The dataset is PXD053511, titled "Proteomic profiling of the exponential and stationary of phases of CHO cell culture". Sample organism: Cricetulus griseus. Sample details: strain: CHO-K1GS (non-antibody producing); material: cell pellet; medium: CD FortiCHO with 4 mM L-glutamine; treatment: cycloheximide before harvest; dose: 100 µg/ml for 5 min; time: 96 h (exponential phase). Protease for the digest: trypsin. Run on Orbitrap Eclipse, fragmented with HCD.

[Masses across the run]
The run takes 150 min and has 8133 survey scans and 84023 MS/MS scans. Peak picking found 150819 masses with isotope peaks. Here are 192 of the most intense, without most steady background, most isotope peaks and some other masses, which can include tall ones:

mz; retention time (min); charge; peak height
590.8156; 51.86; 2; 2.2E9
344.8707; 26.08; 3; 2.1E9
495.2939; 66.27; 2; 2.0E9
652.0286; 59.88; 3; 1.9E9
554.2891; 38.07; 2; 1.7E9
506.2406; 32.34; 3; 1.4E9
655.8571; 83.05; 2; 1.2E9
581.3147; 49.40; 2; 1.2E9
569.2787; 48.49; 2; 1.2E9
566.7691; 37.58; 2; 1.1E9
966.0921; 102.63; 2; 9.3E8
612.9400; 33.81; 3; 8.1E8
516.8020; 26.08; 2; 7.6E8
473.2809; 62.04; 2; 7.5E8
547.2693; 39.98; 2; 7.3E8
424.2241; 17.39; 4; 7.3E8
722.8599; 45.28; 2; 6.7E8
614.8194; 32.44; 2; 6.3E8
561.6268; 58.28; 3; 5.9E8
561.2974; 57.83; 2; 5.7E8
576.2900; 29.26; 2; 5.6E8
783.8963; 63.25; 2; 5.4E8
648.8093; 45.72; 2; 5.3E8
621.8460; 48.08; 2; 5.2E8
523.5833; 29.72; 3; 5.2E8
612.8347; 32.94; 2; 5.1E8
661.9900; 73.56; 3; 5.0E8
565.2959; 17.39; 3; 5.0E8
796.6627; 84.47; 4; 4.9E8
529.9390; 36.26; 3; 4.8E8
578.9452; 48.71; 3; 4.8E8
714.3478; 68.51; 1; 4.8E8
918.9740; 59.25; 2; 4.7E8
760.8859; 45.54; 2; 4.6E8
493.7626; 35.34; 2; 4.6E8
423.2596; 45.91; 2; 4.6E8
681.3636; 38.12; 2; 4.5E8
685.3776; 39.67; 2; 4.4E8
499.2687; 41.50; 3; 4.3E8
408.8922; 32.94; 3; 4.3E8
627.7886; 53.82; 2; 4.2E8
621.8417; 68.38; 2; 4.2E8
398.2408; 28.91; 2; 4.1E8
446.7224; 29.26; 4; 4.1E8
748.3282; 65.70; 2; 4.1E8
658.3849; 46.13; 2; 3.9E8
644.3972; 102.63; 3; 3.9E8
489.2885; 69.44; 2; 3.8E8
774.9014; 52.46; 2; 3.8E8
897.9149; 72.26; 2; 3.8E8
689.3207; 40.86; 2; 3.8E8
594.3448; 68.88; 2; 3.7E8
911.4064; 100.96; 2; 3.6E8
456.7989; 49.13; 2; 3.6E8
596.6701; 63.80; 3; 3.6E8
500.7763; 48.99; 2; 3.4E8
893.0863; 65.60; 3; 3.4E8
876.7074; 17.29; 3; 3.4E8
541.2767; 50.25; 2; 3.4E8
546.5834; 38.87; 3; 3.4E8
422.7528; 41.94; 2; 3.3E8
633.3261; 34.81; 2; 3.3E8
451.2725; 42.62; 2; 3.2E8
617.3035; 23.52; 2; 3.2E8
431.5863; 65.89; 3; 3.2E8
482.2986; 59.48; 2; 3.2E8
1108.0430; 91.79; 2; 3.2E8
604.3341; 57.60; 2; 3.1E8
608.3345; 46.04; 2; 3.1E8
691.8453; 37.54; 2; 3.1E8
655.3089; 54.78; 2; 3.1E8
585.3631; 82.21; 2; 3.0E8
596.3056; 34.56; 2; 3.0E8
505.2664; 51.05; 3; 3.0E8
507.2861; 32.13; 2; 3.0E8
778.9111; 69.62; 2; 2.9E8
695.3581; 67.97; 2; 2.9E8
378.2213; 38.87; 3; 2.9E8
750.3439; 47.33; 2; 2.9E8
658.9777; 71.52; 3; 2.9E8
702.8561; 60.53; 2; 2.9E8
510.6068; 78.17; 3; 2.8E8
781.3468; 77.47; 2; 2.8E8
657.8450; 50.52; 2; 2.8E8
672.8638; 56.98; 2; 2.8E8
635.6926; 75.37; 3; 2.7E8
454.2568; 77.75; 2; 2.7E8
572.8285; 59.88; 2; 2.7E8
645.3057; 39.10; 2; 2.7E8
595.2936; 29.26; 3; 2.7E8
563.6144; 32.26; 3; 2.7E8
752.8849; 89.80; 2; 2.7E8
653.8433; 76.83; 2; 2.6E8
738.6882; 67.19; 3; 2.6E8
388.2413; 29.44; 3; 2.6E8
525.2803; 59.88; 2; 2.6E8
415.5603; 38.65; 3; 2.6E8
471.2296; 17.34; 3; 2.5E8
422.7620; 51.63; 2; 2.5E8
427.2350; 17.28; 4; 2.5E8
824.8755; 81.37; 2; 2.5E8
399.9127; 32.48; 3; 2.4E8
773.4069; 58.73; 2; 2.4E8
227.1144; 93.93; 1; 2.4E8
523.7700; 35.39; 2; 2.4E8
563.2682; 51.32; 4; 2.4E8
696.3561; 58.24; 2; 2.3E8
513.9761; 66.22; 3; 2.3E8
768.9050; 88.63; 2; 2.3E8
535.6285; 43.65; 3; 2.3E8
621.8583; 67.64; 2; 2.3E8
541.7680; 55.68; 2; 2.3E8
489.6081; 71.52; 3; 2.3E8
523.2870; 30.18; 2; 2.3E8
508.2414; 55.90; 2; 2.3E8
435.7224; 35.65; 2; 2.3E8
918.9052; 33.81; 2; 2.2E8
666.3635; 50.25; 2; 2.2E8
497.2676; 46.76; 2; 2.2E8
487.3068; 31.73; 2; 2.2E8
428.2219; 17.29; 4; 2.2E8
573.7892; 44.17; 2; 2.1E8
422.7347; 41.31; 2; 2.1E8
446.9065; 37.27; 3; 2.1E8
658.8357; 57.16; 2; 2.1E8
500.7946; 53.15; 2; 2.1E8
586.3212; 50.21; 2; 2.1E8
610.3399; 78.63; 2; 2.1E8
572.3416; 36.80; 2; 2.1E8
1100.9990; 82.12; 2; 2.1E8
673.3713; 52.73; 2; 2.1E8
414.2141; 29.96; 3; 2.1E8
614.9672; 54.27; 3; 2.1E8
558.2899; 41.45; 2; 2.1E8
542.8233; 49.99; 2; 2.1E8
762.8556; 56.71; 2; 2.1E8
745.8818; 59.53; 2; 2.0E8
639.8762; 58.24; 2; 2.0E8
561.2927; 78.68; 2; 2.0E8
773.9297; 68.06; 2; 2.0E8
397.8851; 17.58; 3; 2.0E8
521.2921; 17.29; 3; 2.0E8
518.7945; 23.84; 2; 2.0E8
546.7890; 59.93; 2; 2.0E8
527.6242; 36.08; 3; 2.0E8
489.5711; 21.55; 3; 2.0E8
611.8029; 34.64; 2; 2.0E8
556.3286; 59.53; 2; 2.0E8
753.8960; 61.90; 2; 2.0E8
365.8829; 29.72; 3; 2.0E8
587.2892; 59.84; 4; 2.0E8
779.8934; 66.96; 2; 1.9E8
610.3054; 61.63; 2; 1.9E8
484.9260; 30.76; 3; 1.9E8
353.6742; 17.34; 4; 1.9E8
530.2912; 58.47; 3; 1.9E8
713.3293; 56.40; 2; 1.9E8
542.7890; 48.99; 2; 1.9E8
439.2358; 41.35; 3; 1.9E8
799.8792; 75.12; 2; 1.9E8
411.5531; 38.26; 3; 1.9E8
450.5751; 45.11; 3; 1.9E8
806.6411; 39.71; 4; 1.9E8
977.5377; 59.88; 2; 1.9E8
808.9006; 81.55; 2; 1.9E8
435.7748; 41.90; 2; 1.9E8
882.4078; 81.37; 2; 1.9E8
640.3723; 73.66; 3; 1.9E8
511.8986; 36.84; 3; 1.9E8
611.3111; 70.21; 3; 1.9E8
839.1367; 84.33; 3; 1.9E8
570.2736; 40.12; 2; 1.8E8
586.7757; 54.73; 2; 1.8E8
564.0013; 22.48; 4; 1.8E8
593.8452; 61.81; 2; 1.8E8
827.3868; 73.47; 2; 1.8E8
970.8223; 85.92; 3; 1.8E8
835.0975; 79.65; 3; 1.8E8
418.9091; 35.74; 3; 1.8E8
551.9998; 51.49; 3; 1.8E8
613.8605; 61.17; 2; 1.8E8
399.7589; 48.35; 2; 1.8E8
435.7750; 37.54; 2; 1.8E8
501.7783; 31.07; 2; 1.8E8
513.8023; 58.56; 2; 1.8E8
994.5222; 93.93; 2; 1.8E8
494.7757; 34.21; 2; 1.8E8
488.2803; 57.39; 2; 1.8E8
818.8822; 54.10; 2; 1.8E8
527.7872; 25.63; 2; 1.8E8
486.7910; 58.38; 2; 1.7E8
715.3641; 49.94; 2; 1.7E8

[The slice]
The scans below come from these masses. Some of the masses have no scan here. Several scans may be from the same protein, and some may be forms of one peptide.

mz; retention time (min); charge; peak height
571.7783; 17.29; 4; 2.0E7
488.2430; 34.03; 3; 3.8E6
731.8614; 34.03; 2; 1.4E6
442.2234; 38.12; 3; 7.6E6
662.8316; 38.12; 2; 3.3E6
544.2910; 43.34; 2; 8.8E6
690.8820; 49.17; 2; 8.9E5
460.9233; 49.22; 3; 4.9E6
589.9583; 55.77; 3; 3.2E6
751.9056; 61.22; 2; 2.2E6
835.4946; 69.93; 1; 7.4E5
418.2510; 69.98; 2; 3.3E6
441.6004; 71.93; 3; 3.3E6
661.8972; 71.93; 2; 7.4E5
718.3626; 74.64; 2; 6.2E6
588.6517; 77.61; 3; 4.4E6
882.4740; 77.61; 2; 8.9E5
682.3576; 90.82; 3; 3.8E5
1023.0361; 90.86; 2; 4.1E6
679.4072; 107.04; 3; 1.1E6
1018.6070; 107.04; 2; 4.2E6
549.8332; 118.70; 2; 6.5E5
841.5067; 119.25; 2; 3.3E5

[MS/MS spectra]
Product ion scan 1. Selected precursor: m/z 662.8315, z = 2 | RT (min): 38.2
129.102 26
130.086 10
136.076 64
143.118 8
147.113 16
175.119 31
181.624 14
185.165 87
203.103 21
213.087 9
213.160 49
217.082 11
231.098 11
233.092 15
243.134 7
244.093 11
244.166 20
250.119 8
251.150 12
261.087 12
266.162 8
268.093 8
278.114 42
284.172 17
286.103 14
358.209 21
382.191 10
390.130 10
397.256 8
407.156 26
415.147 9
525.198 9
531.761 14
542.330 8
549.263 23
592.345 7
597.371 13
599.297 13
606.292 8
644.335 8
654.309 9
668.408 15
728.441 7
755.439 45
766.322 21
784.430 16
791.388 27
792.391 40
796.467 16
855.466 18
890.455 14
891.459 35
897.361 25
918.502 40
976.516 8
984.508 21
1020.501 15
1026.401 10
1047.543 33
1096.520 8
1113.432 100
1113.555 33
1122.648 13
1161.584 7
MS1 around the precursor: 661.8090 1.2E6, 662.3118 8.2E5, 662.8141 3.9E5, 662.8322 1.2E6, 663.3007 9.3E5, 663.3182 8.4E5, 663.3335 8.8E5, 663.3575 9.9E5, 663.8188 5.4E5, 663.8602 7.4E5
Candidate: YNEYSASLLHK [0.99]
From: HEAT repeat-containing protein 1 (Heatr1, A0A8C2MP98)
Marked peaks:
129.102 26 y1-H2O
130.086 10 y1-NH3
136.076 64 Imm-Y
143.118 8 ?
147.113 16 y1
175.119 31 ?
181.624 14 ?
185.165 87 ?
203.103 21 ?
213.087 9 ?
213.160 49 ?
217.082 11 ?
231.098 11 ?
233.092 15 ?
243.134 7 ?
244.093 11 ?
244.166 20 ?
250.119 8 a2
251.150 12 ?
261.087 12 b2-NH3
266.162 8 y2-H2O
268.093 8 ?
278.114 42 b2
284.172 17 y2
286.103 14 ?
358.209 21 ?
382.191 10 ?
390.130 10 b3-NH3
397.256 8 y3
407.156 26 b3
415.147 9 ?
525.198 9 ?
531.761 14 ?
542.330 8 ?
549.263 23 ?
592.345 7 ?
597.371 13 y5
599.297 13 ?
606.292 8 ?
644.335 8 ?
654.309 9 p-NH3++
668.408 15 y6
728.441 7 ?
755.439 45 y7
766.322 21 ?
784.430 16 ?
791.388 27 ?
792.391 40 ?
796.467 16 ?
855.466 18 ?
890.455 14 ?
891.459 35 ?
897.361 25 ?
918.502 40 y8
976.516 8 ?
984.508 21 ?
1020.501 15 ?
1026.401 10 ?
1047.543 33 y9
1096.520 8 ?
1113.432 100 ?
1113.555 33 ?
1122.648 13 ?
1161.584 7 y10
Probable co-eluting peptide: VLEEANQAINPK [z=2] - b2 = 213.160 | y2 = 244.166 | y3 = 358.209 | y5 = 542.330 | y7 = 784.430 | y8 = 855.466 | y9 = 984.508 | y10 = 1113.555

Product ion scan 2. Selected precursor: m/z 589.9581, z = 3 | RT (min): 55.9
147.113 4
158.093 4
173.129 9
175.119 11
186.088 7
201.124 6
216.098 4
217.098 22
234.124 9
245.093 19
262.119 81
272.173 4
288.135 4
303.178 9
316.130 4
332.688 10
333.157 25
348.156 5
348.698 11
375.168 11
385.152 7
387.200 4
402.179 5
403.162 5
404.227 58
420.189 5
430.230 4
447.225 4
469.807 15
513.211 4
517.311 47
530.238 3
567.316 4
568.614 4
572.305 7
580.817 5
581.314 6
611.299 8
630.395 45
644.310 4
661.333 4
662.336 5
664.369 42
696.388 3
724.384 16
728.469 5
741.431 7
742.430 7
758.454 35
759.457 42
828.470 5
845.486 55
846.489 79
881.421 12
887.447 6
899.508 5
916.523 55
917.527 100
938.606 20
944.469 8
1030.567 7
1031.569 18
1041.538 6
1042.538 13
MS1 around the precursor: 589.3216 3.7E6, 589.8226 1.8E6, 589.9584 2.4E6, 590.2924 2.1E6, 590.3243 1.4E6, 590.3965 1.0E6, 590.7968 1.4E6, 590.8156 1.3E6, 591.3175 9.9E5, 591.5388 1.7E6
Candidate: SLLHC[+57.0215]IYGC[+57.0215]PSYVAK [0.90]
From: HEAT repeat-containing protein 1 (Heatr1, A0A8C2MP98)
Marked peaks:
147.113 4 y1
158.093 4 ?
173.129 9 a2
175.119 11 ?
186.088 7 ?
201.124 6 b2
216.098 4 ?
217.098 22 ?
234.124 9 ?
245.093 19 ?
262.119 81 ?
272.173 4 ?
288.135 4 ?
303.178 9 ?
316.130 4 ?
332.688 10 y6++
333.157 25 ?
348.156 5 ?
348.698 11 ?
375.168 11 ?
385.152 7 ?
387.200 4 ?
402.179 5 ?
403.162 5 ?
404.227 58 ?
420.189 5 ?
430.230 4 ?
447.225 4 ?
469.807 15 ?
513.211 4 ?
517.311 47 ?
530.238 3 ?
567.316 4 y5
568.614 4 ?
572.305 7 ?
580.817 5 ?
581.314 6 ?
611.299 8 b5
630.395 45 ?
644.310 4 ?
661.333 4 ?
662.336 5 ?
664.369 42 y6
696.388 3 a6
724.384 16 b6
728.469 5 ?
741.431 7 ?
742.430 7 ?
758.454 35 ?
759.457 42 ?
828.470 5 ?
845.486 55 ?
846.489 79 ?
881.421 12 y8
887.447 6 b7
899.508 5 ?
916.523 55 ?
917.527 100 ?
938.606 20 ?
944.469 8 b8
1030.567 7 ?
1031.569 18 ?
1041.538 6 ?
1042.538 13 ?
Probable co-eluting peptide: FNASQLITQR [z=2] - y1 = 175.119 | b2 = 262.119 | y2 = 303.178 | b3 = 333.157 | y3 = 404.227 | b4 = 420.189 | y4 = 517.311 | y5 = 630.395 | b6 = 661.333 | y6 = 758.454 | y7 = 845.486 | y8 = 916.523 | y9 = 1030.567

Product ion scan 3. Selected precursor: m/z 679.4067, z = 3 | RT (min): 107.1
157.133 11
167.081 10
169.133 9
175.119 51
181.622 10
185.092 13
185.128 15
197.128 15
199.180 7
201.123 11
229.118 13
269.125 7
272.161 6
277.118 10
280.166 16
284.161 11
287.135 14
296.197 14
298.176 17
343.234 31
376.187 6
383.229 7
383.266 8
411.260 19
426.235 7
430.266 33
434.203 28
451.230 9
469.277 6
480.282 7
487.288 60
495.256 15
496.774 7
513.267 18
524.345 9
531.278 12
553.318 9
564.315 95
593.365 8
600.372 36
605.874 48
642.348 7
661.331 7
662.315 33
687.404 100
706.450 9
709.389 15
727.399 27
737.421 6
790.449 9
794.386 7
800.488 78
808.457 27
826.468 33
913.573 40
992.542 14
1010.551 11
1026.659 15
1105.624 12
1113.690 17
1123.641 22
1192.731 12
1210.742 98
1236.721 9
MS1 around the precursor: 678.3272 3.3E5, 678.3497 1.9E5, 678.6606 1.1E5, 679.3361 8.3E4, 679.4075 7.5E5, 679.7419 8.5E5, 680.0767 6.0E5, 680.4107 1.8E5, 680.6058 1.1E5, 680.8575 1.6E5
Candidate: LASATSPVVPSLLLSLGSPVK [0.99]
From: HEAT repeat-containing protein 1 (Heatr1, A0A8C2MP98)
Marked peaks:
157.133 11 a2
167.081 10 int(SP-H2O)
169.133 9 int(PV-CO)
175.119 51 ?
181.622 10 ?
185.092 13 int(SP)
185.128 15 b2
197.128 15 int(PV)
199.180 7 ?
201.123 11 int(SL)
229.118 13 ?
269.125 7 ?
272.161 6 b3
277.118 10 ?
280.166 16 int(PSL-H2O)
284.161 11 int(SPV)
287.135 14 ?
296.197 14 int(PVV)
298.176 17 int(PSL)
343.234 31 y3
376.187 6 ?
383.229 7 int(SPVV)
383.266 8 ?
411.260 19 int(PSLL)
426.235 7 b5-H2O
430.266 33 y4
434.203 28 ?
451.230 9 ?
469.277 6 y5-H2O
480.282 7 int(PVVPS)
487.288 60 y5
495.256 15 ?
496.774 7 ?
513.267 18 b6-H2O
524.345 9 int(PSLLL)
531.278 12 b6
553.318 9 ?
564.315 95 ?
593.365 8 int(PVVPSL)
600.372 36 y6
605.874 48 y12++
642.348 7 ?
661.331 7 ?
662.315 33 ?
687.404 100 y7
706.450 9 ?
709.389 15 b8-H2O
727.399 27 b8
737.421 6 ?
790.449 9 ?
794.386 7 ?
800.488 78 y8
808.457 27 b9-H2O
826.468 33 b9
913.573 40 y9
992.542 14 b11-H2O
1010.551 11 b11
1026.659 15 y10
1105.624 12 b12-H2O
1113.690 17 y11
1123.641 22 b12
1192.731 12 y12-H2O
1210.742 98 y12
1236.721 9 b13

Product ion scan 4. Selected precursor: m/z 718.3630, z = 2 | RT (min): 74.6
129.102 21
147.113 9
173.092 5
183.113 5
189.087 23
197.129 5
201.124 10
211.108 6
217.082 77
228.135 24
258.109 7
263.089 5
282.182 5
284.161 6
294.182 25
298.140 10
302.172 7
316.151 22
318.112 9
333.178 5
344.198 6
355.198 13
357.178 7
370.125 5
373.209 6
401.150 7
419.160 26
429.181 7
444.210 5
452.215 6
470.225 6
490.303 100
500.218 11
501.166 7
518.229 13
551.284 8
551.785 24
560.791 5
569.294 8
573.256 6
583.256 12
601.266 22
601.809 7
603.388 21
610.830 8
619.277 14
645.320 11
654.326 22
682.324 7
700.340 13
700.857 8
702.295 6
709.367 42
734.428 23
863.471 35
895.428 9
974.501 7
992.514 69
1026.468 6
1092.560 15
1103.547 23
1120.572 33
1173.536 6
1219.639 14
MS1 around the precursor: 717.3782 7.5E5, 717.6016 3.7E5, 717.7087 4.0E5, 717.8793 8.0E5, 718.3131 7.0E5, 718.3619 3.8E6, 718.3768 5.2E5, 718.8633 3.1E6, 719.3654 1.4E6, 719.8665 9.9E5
Candidate: SEVQEEMLPVFK [0.99]
From: HEAT repeat-containing protein 1 (Heatr1, A0A8C2MP98)
Marked peaks:
129.102 21 y1-H2O
147.113 9 y1
173.092 5 ?
183.113 5 ?
189.087 23 a2
197.129 5 int(PV)
201.124 10 ?
211.108 6 ?
217.082 77 b2
228.135 24 int(VQ)
258.109 7 int(QE)
263.089 5 ?
282.182 5 ?
284.161 6 ?
294.182 25 y2
298.140 10 b3-H2O
302.172 7 ?
316.151 22 b3
318.112 9 ?
333.178 5 ?
344.198 6 int(PVF)
355.198 13 ?
357.178 7 int(EVQ)
370.125 5 ?
373.209 6 ?
401.150 7 ?
419.160 26 ?
429.181 7 ?
444.210 5 b4
452.215 6 ?
470.225 6 ?
490.303 100 y4
500.218 11 ?
501.166 7 ?
518.229 13 ?
551.284 8 ?
551.785 24 y9-H2O++
560.791 5 y9++
569.294 8 ?
573.256 6 b5
583.256 12 ?
601.266 22 ?
601.809 7 y10-NH3++
603.388 21 y5
610.830 8 ?
619.277 14 ?
645.320 11 ?
654.326 22 ?
682.324 7 ?
700.340 13 ?
700.857 8 ?
702.295 6 b6
709.367 42 ?
734.428 23 y6
863.471 35 y7
895.428 9 ?
974.501 7 y8-H2O
992.514 69 y8
1026.468 6 ?
1092.560 15 ?
1103.547 23 y9-NH3
1120.572 33 y9
1173.536 6 ?
1219.639 14 y10

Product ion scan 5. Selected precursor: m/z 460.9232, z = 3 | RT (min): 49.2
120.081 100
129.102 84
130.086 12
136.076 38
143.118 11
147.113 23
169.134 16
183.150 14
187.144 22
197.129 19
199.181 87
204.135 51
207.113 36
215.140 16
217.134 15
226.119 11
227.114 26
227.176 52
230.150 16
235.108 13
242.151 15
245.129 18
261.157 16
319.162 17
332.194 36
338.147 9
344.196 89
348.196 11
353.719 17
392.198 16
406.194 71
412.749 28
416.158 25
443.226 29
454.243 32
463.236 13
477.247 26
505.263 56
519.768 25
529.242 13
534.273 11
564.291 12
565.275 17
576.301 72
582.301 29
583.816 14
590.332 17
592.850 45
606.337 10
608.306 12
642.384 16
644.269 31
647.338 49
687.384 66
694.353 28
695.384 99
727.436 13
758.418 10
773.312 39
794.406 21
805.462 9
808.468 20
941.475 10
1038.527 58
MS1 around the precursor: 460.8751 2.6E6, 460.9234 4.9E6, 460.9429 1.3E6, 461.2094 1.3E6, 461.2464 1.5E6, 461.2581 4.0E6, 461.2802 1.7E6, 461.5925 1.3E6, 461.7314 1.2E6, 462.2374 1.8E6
Candidate: ITKPFFAAVSDGK [0.99]
From: HEAT repeat-containing protein 1 (Heatr1, A0A8C2MP98)
Marked peaks:
120.081 100 Imm-F
129.102 84 y1-H2O
130.086 12 y1-NH3
136.076 38 ?
143.118 11 ?
147.113 23 y1
169.134 16 ?
183.150 14 ?
187.144 22 a2
197.129 19 b2-H2O
199.181 87 ?
204.135 51 y2
207.113 36 ?
215.140 16 b2
217.134 15 ?
226.119 11 ?
227.114 26 ?
227.176 52 ?
230.150 16 ?
235.108 13 ?
242.151 15 int(AAV)
245.129 18 ?
261.157 16 ?
319.162 17 y3
332.194 36 ?
338.147 9 ?
344.196 89 ?
348.196 11 ?
353.719 17 ?
392.198 16 int(PFF)
406.194 71 y4
412.749 28 ?
416.158 25 ?
443.226 29 ?
454.243 32 ?
463.236 13 int(PFFA)
477.247 26 ?
505.263 56 y5
519.768 25 y10++
529.242 13 ?
534.273 11 int(PFFAA)
564.291 12 ?
565.275 17 ?
576.301 72 y6
582.301 29 ?
583.816 14 y11++
590.332 17 ?
592.850 45 ?
606.337 10 ?
608.306 12 ?
642.384 16 ?
644.269 31 ?
647.338 49 y7
687.384 66 ?
694.353 28 ?
695.384 99 ?
727.436 13 ?
758.418 10 ?
773.312 39 ?
794.406 21 y8
805.462 9 b7
808.468 20 ?
941.475 10 y9
1038.527 58 y10

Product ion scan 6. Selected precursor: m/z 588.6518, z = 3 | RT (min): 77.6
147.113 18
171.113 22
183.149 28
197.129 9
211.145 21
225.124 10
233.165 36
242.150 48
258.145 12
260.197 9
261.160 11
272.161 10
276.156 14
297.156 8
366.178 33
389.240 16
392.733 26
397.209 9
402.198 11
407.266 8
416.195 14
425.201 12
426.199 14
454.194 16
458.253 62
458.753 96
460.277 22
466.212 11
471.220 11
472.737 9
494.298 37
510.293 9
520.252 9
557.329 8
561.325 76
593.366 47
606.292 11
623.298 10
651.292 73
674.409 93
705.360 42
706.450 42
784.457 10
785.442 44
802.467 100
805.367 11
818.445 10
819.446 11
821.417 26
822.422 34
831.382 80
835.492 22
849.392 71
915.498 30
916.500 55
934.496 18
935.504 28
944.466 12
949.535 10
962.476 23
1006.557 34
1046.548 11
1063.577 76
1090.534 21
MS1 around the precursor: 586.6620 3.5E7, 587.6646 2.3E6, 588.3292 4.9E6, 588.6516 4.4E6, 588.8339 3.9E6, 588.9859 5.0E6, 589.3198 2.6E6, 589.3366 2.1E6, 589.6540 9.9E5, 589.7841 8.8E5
Candidate: DLHPGMPTIQITALEK [0.99]
From: HEAT repeat-containing protein 1 (Heatr1, A0A8C2MP98)
Marked peaks:
147.113 18 y1
171.113 22 ?
183.149 28 ?
197.129 9 ?
211.145 21 ?
225.124 10 ?
233.165 36 ?
242.150 48 int(IQ)
258.145 12 y2-H2O
260.197 9 ?
261.160 11 ?
272.161 10 y5-H2O++
276.156 14 y2
297.156 8 ?
366.178 33 b3
389.240 16 y3
392.733 26 y7-H2O++
397.209 9 ?
402.198 11 ?
407.266 8 ?
416.195 14 b8-H2O++
425.201 12 b8++
426.199 14 ?
454.194 16 ?
458.253 62 ?
458.753 96 ?
460.277 22 y4
466.212 11 ?
471.220 11 ?
472.737 9 b9-H2O++
494.298 37 ?
510.293 9 ?
520.252 9 b5
557.329 8 y10++
561.325 76 y5
593.366 47 ?
606.292 11 ?
623.298 10 a6
651.292 73 b6
674.409 93 y6
705.360 42 ?
706.450 42 ?
784.457 10 y7-H2O
785.442 44 y7-NH3
802.467 100 y7
805.367 11 ?
818.445 10 ?
819.446 11 ?
821.417 26 ?
822.422 34 ?
831.382 80 b8-H2O
835.492 22 ?
849.392 71 b8
915.498 30 ?
916.500 55 ?
934.496 18 ?
935.504 28 ?
944.466 12 b9-H2O
949.535 10 ?
962.476 23 b9
1006.557 34 ?
1046.548 11 ?
1063.577 76 ?
1090.534 21 b10

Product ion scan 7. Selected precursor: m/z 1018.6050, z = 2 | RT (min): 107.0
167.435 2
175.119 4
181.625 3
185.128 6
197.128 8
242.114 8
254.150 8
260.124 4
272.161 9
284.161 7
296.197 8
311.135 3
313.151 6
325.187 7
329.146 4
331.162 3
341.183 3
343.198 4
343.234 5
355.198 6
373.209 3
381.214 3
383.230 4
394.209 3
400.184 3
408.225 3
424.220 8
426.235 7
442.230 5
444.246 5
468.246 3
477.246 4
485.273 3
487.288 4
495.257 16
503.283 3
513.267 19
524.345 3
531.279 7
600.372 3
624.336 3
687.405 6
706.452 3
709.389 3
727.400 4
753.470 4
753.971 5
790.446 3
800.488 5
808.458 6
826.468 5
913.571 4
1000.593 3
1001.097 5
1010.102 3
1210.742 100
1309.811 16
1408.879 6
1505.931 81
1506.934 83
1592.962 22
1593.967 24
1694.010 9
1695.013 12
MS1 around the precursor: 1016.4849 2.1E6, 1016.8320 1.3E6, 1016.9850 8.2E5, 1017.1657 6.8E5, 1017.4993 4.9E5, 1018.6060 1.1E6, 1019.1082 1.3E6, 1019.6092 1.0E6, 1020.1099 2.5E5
The same neutral mass as scan 3, in a different charge state and at about the same time. Recurring here: scan 3's b9, y3, y5, y6, y7, y8, y9 and y12.
Candidate: LASATSPVVPSLLLSLGSPVK [0.99]
From: HEAT repeat-containing protein 1 (Heatr1, A0A8C2MP98)
Marked peaks:
167.435 2 ?
175.119 4 ?
181.625 3 ?
185.128 6 b2
197.128 8 int(PV)
242.114 8 int(GSP)
254.150 8 b3-H2O
260.124 4 int(SAT)
272.161 9 b3
284.161 7 int(SPV)
296.197 8 int(PVV)
311.135 3 ?
313.151 6 ?
325.187 7 b4-H2O
329.146 4 ?
331.162 3 int(ASAT)
341.183 3 int(GSPV)
343.198 4 b4
343.234 5 y3
355.198 6 int(LGSP)
373.209 3 ?
381.214 3 ?
383.230 4 int(SPVV)
394.209 3 ?
400.184 3 ?
408.225 3 ?
424.220 8 ?
426.235 7 b5-H2O
442.230 5 ?
444.246 5 b5
468.246 3 ?
477.246 4 ?
485.273 3 ?
487.288 4 y5
495.257 16 ?
503.283 3 a6
513.267 19 b6-H2O
524.345 3 int(PSLLL)
531.279 7 b6
600.372 3 y6
624.336 3 ?
687.405 6 y7
706.452 3 ?
709.389 3 b8-H2O
727.400 4 b8
753.470 4 y15++
753.971 5 y15++ iso1
790.446 3 ?
800.488 5 y8
808.458 6 b9-H2O
826.468 5 b9
913.571 4 y9
1000.593 3 ?
1001.097 5 ?
1010.102 3 ?
1210.742 100 y12
1309.811 16 y13
1408.879 6 y14
1505.931 81 y15
1506.934 83 y15 iso1
1592.962 22 y16
1593.967 24 y16 iso1
1694.010 9 y17
1695.013 12 y17 iso1

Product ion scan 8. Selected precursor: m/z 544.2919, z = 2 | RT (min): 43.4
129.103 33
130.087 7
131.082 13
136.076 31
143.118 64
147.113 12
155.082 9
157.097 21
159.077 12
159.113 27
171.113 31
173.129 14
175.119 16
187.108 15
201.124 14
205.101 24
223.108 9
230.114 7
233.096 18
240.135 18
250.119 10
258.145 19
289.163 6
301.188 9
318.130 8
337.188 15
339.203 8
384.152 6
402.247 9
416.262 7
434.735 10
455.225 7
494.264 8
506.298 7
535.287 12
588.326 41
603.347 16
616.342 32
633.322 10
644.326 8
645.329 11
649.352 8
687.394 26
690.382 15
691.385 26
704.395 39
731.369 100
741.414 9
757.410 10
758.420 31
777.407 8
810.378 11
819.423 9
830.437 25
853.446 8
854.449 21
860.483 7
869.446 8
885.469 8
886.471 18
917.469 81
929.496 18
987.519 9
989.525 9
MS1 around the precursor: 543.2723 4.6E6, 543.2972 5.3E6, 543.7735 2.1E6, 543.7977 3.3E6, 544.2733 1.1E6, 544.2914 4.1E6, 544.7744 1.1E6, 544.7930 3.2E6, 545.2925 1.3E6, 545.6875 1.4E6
Candidate: GISVDAEQIR [0.99]
From: HEAT repeat-containing protein 1 (Heatr1, A0A8C2MP98)
Marked peaks:
129.103 33 ?
130.087 7 ?
131.082 13 ?
136.076 31 ?
143.118 64 a2
147.113 12 ?
155.082 9 ?
157.097 21 ?
159.077 12 ?
159.113 27 ?
171.113 31 b2
173.129 14 ?
175.119 16 y1
187.108 15 ?
201.124 14 ?
205.101 24 ?
223.108 9 ?
230.114 7 ?
233.096 18 ?
240.135 18 b3-H2O
250.119 10 ?
258.145 19 b3
289.163 6 ?
301.188 9 ?
318.130 8 ?
337.188 15 ?
339.203 8 b4-H2O
384.152 6 ?
402.247 9 ?
416.262 7 y3
434.735 10 ?
455.225 7 ?
494.264 8 ?
506.298 7 ?
535.287 12 p-H2O++
588.326 41 ?
603.347 16 ?
616.342 32 y5
633.322 10 ?
644.326 8 ?
645.329 11 ?
649.352 8 ?
687.394 26 ?
690.382 15 ?
691.385 26 ?
704.395 39 ?
731.369 100 y6
741.414 9 ?
757.410 10 ?
758.420 31 ?
777.407 8 ?
810.378 11 ?
819.423 9 ?
830.437 25 y7
853.446 8 ?
854.449 21 ?
860.483 7 ?
869.446 8 ?
885.469 8 ?
886.471 18 ?
917.469 81 y8
929.496 18 ?
987.519 9 ?
989.525 9 ?
Probable co-eluting peptide: VTQLDLDGPK [z=2] - y1 = 147.113 | b2 = 201.124 | y3 = 301.188 | y6 = 644.326 | y7 = 757.410 | y8 = 885.469

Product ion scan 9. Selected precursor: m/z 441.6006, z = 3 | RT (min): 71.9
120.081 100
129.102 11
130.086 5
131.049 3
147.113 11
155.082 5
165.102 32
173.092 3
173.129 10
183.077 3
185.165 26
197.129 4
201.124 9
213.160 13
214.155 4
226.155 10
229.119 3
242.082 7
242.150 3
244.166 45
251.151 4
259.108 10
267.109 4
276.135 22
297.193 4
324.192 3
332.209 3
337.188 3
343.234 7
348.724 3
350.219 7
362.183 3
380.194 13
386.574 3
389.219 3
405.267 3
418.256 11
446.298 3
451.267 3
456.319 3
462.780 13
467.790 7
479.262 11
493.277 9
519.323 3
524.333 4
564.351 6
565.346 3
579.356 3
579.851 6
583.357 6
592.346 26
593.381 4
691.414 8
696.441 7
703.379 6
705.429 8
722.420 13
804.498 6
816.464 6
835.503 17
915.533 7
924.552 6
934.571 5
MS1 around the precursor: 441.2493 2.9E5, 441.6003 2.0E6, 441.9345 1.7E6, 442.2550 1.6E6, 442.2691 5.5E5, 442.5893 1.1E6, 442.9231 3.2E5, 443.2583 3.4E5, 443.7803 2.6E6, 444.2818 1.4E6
Candidate: FQLVIEHLVPK [0.99]
From: HEAT repeat-containing protein 1 (Heatr1, A0A8C2MP98)
Marked peaks:
120.081 100 Imm-F
129.102 11 y1-H2O
130.086 5 y1-NH3
131.049 3 ?
147.113 11 y1
155.082 5 ?
165.102 32 ?
173.092 3 ?
173.129 10 ?
183.077 3 ?
185.165 26 int(LV-CO)
197.129 4 int(VP)
201.124 9 ?
213.160 13 int(LV)
214.155 4 int(QL-CO)
226.155 10 y2-H2O
229.119 3 ?
242.082 7 ?
242.150 3 int(QL)
244.166 45 y2
251.151 4 int(HL)
259.108 10 b2-NH3
267.109 4 int(EH)
276.135 22 b2
297.193 4 y5++
324.192 3 ?
332.209 3 ?
337.188 3 ?
343.234 7 y3
348.724 3 ?
350.219 7 int(HLV)
362.183 3 int(IEH-H2O)
380.194 13 int(IEH)
386.574 3 ?
389.219 3 b3
405.267 3 ?
418.256 11 y7++
446.298 3 ?
451.267 3 ?
456.319 3 y4
462.780 13 ?
467.790 7 y8++
479.262 11 int(VIEH)
493.277 9 int(IEHL)
519.323 3 ?
524.333 4 y9++
564.351 6 ?
565.346 3 ?
579.356 3 y10-H2O++
579.851 6 y10-NH3++
583.357 6 b5-H2O
592.346 26 ?
593.381 4 y5
691.414 8 ?
696.441 7 ?
703.379 6 ?
705.429 8 ?
722.420 13 y6
804.498 6 ?
816.464 6 ?
835.503 17 y7
915.533 7 ?
924.552 6 ?
934.571 5 y8

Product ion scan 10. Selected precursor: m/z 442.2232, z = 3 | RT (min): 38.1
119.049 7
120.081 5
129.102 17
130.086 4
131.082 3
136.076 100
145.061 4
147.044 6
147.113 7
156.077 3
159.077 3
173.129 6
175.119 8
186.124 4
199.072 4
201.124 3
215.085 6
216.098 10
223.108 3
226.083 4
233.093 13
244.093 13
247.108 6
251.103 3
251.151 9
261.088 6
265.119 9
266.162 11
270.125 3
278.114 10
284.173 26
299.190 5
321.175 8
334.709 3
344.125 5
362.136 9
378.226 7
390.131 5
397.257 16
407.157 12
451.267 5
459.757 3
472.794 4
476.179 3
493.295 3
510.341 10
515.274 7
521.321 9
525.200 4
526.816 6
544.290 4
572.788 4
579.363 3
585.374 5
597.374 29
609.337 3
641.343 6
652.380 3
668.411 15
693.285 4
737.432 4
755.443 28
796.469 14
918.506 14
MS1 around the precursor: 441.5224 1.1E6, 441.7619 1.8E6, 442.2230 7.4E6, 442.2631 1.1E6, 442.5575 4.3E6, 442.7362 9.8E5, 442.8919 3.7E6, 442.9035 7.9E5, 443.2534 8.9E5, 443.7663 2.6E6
Same neutral mass as scan 1, at another charge and at about the same time. The peaks in common include scan 1's b3, y1, y2, y3, y5, y6, y7 and y8.
Candidate: YNEYSASLLHK [0.99]
From: HEAT repeat-containing protein 1 (Heatr1, A0A8C2MP98)
Marked peaks:
119.049 7 ?
120.081 5 ?
129.102 17 y1-H2O
130.086 4 y1-NH3
131.082 3 int(SA-CO)
136.076 100 Imm-Y
145.061 4 ?
147.044 6 ?
147.113 7 y1
156.077 3 ?
159.077 3 int(SA)
173.129 6 int(SL-CO)
175.119 8 ?
186.124 4 ?
199.072 4 ?
201.124 3 int(SL)
215.085 6 ?
216.098 10 int(NE-CO)
223.108 3 int(YS-CO)
226.083 4 int(NE-H2O)
233.093 13 int(YS-H2O)
244.093 13 int(NE)
247.108 6 ?
251.103 3 int(YS)
251.151 9 int(LH)
261.088 6 b2-NH3
265.119 9 ?
266.162 11 y2-H2O
270.125 3 ?
278.114 10 b2
284.173 26 y2
299.190 5 y5++
321.175 8 ?
334.709 3 y6++
344.125 5 ?
362.136 9 ?
378.226 7 y7++
390.131 5 b3-NH3
397.257 16 y3
407.157 12 b3
451.267 5 int(SLLH)
459.757 3 y8++
472.794 4 ?
476.179 3 ?
493.295 3 ?
510.341 10 y4
515.274 7 y9-H2O++
521.321 9 ?
525.200 4 ?
526.816 6 ?
544.290 4 ?
572.788 4 y10-NH3++
579.363 3 y5-H2O
585.374 5 ?
597.374 29 y5
609.337 3 ?
641.343 6 ?
652.380 3 ?
668.411 15 y6
693.285 4 ?
737.432 4 y7-H2O
755.443 28 y7
796.469 14 ?
918.506 14 y8

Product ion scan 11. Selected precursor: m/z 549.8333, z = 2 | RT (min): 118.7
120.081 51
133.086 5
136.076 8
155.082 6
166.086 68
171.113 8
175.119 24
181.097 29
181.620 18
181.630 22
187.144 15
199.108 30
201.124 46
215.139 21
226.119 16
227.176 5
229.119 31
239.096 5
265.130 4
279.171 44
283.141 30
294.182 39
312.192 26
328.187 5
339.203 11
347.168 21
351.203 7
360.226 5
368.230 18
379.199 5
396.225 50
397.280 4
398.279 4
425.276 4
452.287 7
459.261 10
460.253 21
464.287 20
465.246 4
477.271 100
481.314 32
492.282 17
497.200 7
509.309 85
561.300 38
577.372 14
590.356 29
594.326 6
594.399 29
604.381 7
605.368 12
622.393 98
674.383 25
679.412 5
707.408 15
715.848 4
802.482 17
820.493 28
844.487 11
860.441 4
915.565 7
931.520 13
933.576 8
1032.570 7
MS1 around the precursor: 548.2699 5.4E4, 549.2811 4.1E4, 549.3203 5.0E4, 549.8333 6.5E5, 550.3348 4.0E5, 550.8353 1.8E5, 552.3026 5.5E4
Candidate: GPQILIPTLF [0.99]
From: HEAT repeat-containing protein 1 (Heatr1, A0A8C2MP98)
Marked peaks:
120.081 51 Imm-F
133.086 5 ?
136.076 8 ?
155.082 6 b2
166.086 68 y1
171.113 8 int(PT-CO)
175.119 24 ?
181.097 29 int(PT-H2O)
181.620 18 ?
181.630 22 ?
187.144 15 int(TL-CO)
199.108 30 int(PT)
201.124 46 ?
215.139 21 int(TL)
226.119 16 int(PQ)
227.176 5 int(IL)
229.119 31 ?
239.096 5 ?
265.130 4 b3-H2O
279.171 44 y2
283.141 30 b3
294.182 39 int(IPT-H2O)
312.192 26 int(IPT)
328.187 5 ?
339.203 11 int(PQI)
347.168 21 ?
351.203 7 ?
360.226 5 ?
368.230 18 a4
379.199 5 b4-NH3
396.225 50 b4
397.280 4 ?
398.279 4 ?
425.276 4 int(LIPT)
452.287 7 int(PQIL)
459.261 10 y4-H2O
460.253 21 ?
464.287 20 ?
465.246 4 ?
477.271 100 y4
481.314 32 a5
492.282 17 b5-NH3
497.200 7 ?
509.309 85 b5
561.300 38 ?
577.372 14 ?
590.356 29 y5
594.326 6 ?
594.399 29 a6
604.381 7 b6-H2O
605.368 12 b6-NH3
622.393 98 b6
674.383 25 ?
679.412 5 ?
707.408 15 ?
715.848 4 ?
802.482 17 b8-H2O
820.493 28 b8
844.487 11 ?
860.441 4 ?
915.565 7 b9-H2O
931.520 13 ?
933.576 8 b9
1032.570 7 ?

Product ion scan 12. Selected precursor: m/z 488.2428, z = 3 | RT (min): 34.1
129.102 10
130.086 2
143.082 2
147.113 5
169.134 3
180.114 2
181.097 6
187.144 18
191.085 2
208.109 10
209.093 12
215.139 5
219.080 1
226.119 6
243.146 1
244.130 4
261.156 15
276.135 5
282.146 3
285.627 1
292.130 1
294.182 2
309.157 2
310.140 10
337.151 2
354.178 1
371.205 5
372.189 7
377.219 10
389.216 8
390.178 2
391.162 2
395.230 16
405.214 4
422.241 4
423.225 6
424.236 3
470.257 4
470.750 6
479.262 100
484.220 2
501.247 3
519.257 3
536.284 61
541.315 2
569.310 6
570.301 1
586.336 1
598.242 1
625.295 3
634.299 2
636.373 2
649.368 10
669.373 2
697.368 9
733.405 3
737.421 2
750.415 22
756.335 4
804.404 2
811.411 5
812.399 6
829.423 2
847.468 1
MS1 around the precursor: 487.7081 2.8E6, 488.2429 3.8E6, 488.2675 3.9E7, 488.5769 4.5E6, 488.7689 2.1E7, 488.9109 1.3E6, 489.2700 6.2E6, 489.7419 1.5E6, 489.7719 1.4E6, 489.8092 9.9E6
Candidate: NSHC[+57.0215]VQTVGSVFK [0.90]
From: HEAT repeat-containing protein 1 (Heatr1, A0A8C2MP98)
Marked peaks:
129.102 10 y1-H2O
130.086 2 y1-NH3
143.082 2 ?
147.113 5 y1
169.134 3 ?
180.114 2 ?
181.097 6 ?
187.144 18 ?
191.085 2 ?
208.109 10 ?
209.093 12 ?
215.139 5 ?
219.080 1 ?
226.119 6 ?
243.146 1 ?
244.130 4 ?
261.156 15 ?
276.135 5 ?
282.146 3 ?
285.627 1 ?
292.130 1 ?
294.182 2 y2
309.157 2 ?
310.140 10 ?
337.151 2 ?
354.178 1 ?
371.205 5 ?
372.189 7 ?
377.219 10 ?
389.216 8 ?
390.178 2 ?
391.162 2 ?
395.230 16 ?
405.214 4 ?
422.241 4 ?
423.225 6 ?
424.236 3 y8-H2O++
470.257 4 ?
470.750 6 ?
479.262 100 ?
484.220 2 ?
501.247 3 ?
519.257 3 ?
536.284 61 ?
541.315 2 ?
569.310 6 ?
570.301 1 ?
586.336 1 ?
598.242 1 b5
625.295 3 ?
634.299 2 ?
636.373 2 y6
649.368 10 ?
669.373 2 ?
697.368 9 ?
733.405 3 ?
737.421 2 y7
750.415 22 ?
756.335 4 ?
804.404 2 ?
811.411 5 ?
812.399 6 ?
829.423 2 ?
847.468 1 y8-H2O

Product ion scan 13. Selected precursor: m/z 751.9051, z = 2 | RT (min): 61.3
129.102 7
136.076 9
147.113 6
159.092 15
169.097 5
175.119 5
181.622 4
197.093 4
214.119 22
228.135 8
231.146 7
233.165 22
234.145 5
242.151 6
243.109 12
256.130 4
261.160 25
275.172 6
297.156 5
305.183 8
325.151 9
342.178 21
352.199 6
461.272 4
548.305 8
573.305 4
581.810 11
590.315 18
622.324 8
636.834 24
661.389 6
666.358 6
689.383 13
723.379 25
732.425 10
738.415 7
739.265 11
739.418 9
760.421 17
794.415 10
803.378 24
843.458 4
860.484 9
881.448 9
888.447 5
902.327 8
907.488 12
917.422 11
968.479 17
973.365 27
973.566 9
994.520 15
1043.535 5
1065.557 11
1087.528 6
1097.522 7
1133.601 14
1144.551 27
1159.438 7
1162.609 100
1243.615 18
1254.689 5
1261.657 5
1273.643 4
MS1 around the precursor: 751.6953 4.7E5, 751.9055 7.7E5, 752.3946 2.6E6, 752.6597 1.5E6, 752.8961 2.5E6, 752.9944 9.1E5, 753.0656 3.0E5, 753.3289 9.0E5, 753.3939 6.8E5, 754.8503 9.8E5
Candidate: AAVQC[+57.0215]LQALSGVASK [0.90]
From: HEAT repeat-containing protein 1 (Heatr1, A0A8C2MP98)
Marked peaks:
129.102 7 y1-H2O
136.076 9 ?
147.113 6 y1
159.092 15 ?
169.097 5 ?
175.119 5 ?
181.622 4 ?
197.093 4 ?
214.119 22 ?
228.135 8 ?
231.146 7 ?
233.165 22 ?
234.145 5 y2
242.151 6 b3
243.109 12 ?
256.130 4 ?
261.160 25 ?
275.172 6 ?
297.156 5 ?
305.183 8 y3
325.151 9 ?
342.178 21 ?
352.199 6 b4-H2O
461.272 4 y5
548.305 8 y6
573.305 4 ?
581.810 11 ?
590.315 18 ?
622.324 8 y12-H2O++
636.834 24 ?
661.389 6 y7
666.358 6 ?
689.383 13 ?
723.379 25 ?
732.425 10 y8
738.415 7 ?
739.265 11 ?
739.418 9 ?
760.421 17 ?
794.415 10 ?
803.378 24 ?
843.458 4 y9-NH3
860.484 9 y9
881.448 9 ?
888.447 5 ?
902.327 8 ?
907.488 12 ?
917.422 11 ?
968.479 17 ?
973.365 27 ?
973.566 9 y10
994.520 15 ?
1043.535 5 ?
1065.557 11 ?
1087.528 6 ?
1097.522 7 ?
1133.601 14 y11
1144.551 27 ?
1159.438 7 ?
1162.609 100 ?
1243.615 18 ?
1254.689 5 ?
1261.657 5 y12
1273.643 4 ?
Probable co-eluting peptide: IFVGGLNPEATEEK [z=2] - b2 = 261.160 | y7 = 803.378 | y8 = 917.422 | y10 = 1087.528 | y11 = 1144.551 | y12 = 1243.615

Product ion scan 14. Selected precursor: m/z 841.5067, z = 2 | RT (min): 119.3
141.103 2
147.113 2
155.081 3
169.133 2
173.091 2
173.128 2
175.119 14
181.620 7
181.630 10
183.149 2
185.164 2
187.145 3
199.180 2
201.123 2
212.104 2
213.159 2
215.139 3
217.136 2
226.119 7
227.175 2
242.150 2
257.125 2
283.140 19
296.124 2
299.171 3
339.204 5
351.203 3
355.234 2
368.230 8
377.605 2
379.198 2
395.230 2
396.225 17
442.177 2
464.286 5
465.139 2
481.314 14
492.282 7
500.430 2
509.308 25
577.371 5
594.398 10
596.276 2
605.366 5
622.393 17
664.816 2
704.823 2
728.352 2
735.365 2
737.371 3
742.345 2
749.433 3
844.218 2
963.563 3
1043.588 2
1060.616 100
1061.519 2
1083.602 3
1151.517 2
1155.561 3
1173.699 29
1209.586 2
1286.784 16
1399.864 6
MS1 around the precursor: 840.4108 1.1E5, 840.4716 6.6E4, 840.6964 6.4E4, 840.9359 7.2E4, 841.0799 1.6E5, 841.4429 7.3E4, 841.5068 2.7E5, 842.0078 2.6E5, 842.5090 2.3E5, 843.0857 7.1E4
Compared with scan 11, the neutral mass is about 583.35 Da heavier. Shared peaks include that scan's b2, b3, b4, b5 and b6. Moved by the same mass: scan 11's y1 to 749.433 (y6 here), y4 to 1060.616 (y9 here), y5 to 1173.699 (y10 here).
Candidate: GPQILIPTLFNLLSR [0.99]
From: HEAT repeat-containing protein 1 (Heatr1, A0A8C2MP98)
Marked peaks:
141.103 2 ?
147.113 2 ?
155.081 3 b2
169.133 2 ?
173.091 2 ?
173.128 2 int(LS-CO)
175.119 14 y1
181.620 7 ?
181.630 10 ?
183.149 2 ?
185.164 2 ?
187.145 3 int(TL-CO)
199.180 2 int(IL-CO)
201.123 2 int(LS)
212.104 2 ?
213.159 2 ?
215.139 3 int(TL)
217.136 2 ?
226.119 7 int(PQ)
227.175 2 int(IL)
242.150 2 int(QI)
257.125 2 ?
283.140 19 b3
296.124 2 ?
299.171 3 ?
339.204 5 int(PQI)
351.203 3 ?
355.234 2 int(QIL)
368.230 8 a4
377.605 2 ?
379.198 2 b4-NH3
395.230 2 ?
396.225 17 b4
442.177 2 ?
464.286 5 ?
465.139 2 ?
481.314 14 a5
492.282 7 b5-NH3
500.430 2 ?
509.308 25 b5
577.371 5 ?
594.398 10 a6
596.276 2 ?
605.366 5 b6-NH3
622.393 17 b6
664.816 2 ?
704.823 2 ?
728.352 2 ?
735.365 2 ?
737.371 3 ?
742.345 2 ?
749.433 3 y6
844.218 2 ?
963.563 3 y8
1043.588 2 y9-NH3
1060.616 100 y9
1061.519 2 ?
1083.602 3 ?
1151.517 2 ?
1155.561 3 ?
1173.699 29 y10
1209.586 2 ?
1286.784 16 y11
1399.864 6 y12

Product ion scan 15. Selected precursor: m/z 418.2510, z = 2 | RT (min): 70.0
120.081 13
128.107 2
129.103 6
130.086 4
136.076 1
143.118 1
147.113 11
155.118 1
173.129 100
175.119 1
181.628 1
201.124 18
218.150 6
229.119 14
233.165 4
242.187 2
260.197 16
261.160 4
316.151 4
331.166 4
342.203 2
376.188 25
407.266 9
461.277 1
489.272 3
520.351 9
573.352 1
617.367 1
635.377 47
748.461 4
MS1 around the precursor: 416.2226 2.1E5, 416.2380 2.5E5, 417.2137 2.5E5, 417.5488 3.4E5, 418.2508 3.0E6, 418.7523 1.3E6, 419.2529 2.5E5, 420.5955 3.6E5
Candidate: SLDLFIK [0.99]
From: HEAT repeat-containing protein 1 (Heatr1, A0A8C2MP98)
Marked peaks:
120.081 13 Imm-F
128.107 2 ?
129.103 6 y1-H2O
130.086 4 y1-NH3
136.076 1 ?
143.118 1 ?
147.113 11 y1
155.118 1 ?
173.129 100 a2
175.119 1 ?
181.628 1 ?
201.124 18 b2
218.150 6 ?
229.119 14 int(LD)
233.165 4 int(LF-CO)
242.187 2 y2-H2O
260.197 16 y2
261.160 4 int(LF)
316.151 4 b3
331.166 4 ?
342.203 2 int(LDL)
376.188 25 int(DLF)
407.266 9 y3
461.277 1 ?
489.272 3 int(LDLF)
520.351 9 y4
573.352 1 ?
617.367 1 y5-H2O
635.377 47 y5
748.461 4 y6

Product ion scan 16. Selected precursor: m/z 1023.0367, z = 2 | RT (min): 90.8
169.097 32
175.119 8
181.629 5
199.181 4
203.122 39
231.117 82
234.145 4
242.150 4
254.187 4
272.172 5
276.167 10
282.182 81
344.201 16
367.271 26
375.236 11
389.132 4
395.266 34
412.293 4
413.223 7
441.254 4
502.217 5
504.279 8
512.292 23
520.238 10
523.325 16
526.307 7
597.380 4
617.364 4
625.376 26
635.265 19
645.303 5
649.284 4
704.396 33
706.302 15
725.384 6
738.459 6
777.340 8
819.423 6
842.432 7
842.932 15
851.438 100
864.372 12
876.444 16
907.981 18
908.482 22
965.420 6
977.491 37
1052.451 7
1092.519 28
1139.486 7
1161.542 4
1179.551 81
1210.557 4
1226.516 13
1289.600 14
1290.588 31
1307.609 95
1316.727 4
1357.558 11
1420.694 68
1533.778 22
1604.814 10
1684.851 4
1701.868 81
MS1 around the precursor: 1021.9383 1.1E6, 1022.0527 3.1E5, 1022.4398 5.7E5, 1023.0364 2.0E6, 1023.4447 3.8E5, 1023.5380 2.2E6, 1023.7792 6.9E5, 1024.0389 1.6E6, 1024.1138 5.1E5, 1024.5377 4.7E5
Candidate: MVIPALIQSDTGDSLEVTR [0.99]
From: HEAT repeat-containing protein 1 (Heatr1, A0A8C2MP98)
Marked peaks:
169.097 32 int(PA)
175.119 8 y1
181.629 5 ?
199.181 4 ?
203.122 39 a2
231.117 82 b2
234.145 4 ?
242.150 4 int(IQ)
254.187 4 ?
272.172 5 ?
276.167 10 y2
282.182 81 int(IPA)
344.201 16 b3
367.271 26 ?
375.236 11 y3
389.132 4 int(DTGD)
395.266 34 int(IPAL)
412.293 4 ?
413.223 7 ?
441.254 4 b4
502.217 5 ?
504.279 8 y4
512.292 23 b5
520.238 10 ?
523.325 16 int(PALIQ)
526.307 7 ?
597.380 4 a6
617.364 4 y5
625.376 26 b6
635.265 19 ?
645.303 5 y12-H2O++
649.284 4 ?
704.396 33 y6
706.302 15 ?
725.384 6 ?
738.459 6 b7
777.340 8 ?
819.423 6 y7
842.432 7 y16-H2O++
842.932 15 y16-NH3++
851.438 100 y16++
864.372 12 ?
876.444 16 y8
907.981 18 y17++
908.482 22 y17++ iso1
965.420 6 ?
977.491 37 y9
1052.451 7 ?
1092.519 28 y10
1139.486 7 ?
1161.542 4 y11-H2O
1179.551 81 y11
1210.557 4 ?
1226.516 13 ?
1289.600 14 y12-H2O
1290.588 31 y12-NH3
1307.609 95 y12
1316.727 4 ?
1357.558 11 ?
1420.694 68 y13
1533.778 22 y14
1604.814 10 y15
1684.851 4 y16-NH3
1701.868 81 y16

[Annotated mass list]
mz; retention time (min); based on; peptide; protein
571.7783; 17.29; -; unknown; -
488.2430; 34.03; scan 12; NSHC[+57.0215]VQTVGSVFK; Heatr1
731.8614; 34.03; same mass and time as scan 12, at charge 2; NSHC[+57.0215]VQTVGSVFK; Heatr1
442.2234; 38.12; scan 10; YNEYSASLLHK; Heatr1
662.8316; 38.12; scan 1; YNEYSASLLHK; Heatr1
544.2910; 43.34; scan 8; GISVDAEQIR; Heatr1
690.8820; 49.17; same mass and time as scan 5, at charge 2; ITKPFFAAVSDGK; Heatr1
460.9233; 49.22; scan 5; ITKPFFAAVSDGK; Heatr1
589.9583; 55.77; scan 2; SLLHC[+57.0215]IYGC[+57.0215]PSYVAK; Heatr1
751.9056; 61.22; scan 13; AAVQC[+57.0215]LQALSGVASK; Heatr1
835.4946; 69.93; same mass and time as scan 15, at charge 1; SLDLFIK; Heatr1
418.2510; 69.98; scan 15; SLDLFIK; Heatr1
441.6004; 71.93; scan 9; FQLVIEHLVPK; Heatr1
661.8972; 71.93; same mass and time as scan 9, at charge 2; FQLVIEHLVPK; Heatr1
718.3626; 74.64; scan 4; SEVQEEMLPVFK; Heatr1
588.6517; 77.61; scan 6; DLHPGMPTIQITALEK; Heatr1
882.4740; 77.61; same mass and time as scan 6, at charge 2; DLHPGMPTIQITALEK; Heatr1
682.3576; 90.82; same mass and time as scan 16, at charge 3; MVIPALIQSDTGDSLEVTR; Heatr1
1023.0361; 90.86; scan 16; MVIPALIQSDTGDSLEVTR; Heatr1
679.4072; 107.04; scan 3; LASATSPVVPSLLLSLGSPVK; Heatr1
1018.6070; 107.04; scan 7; LASATSPVVPSLLLSLGSPVK; Heatr1
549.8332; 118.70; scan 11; GPQILIPTLF; Heatr1
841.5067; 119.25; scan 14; GPQILIPTLFNLLSR; Heatr1

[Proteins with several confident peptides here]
- Scans 1, 2, 3, 4, 5, 6, 7, 8, 9, 10, 11, 12, 13, 14, 15 and 16: 14 peptides of HEAT repeat-containing protein 1 (Heatr1, A0A8C2MP98). These scans cover residues 912-932, 937-962, 1002-1016, 1067-1077, 1081-1087, 1094-1122, 1140-1162, 1222-1236, 1352-1370 and 1489-1500 of its 2143 residues.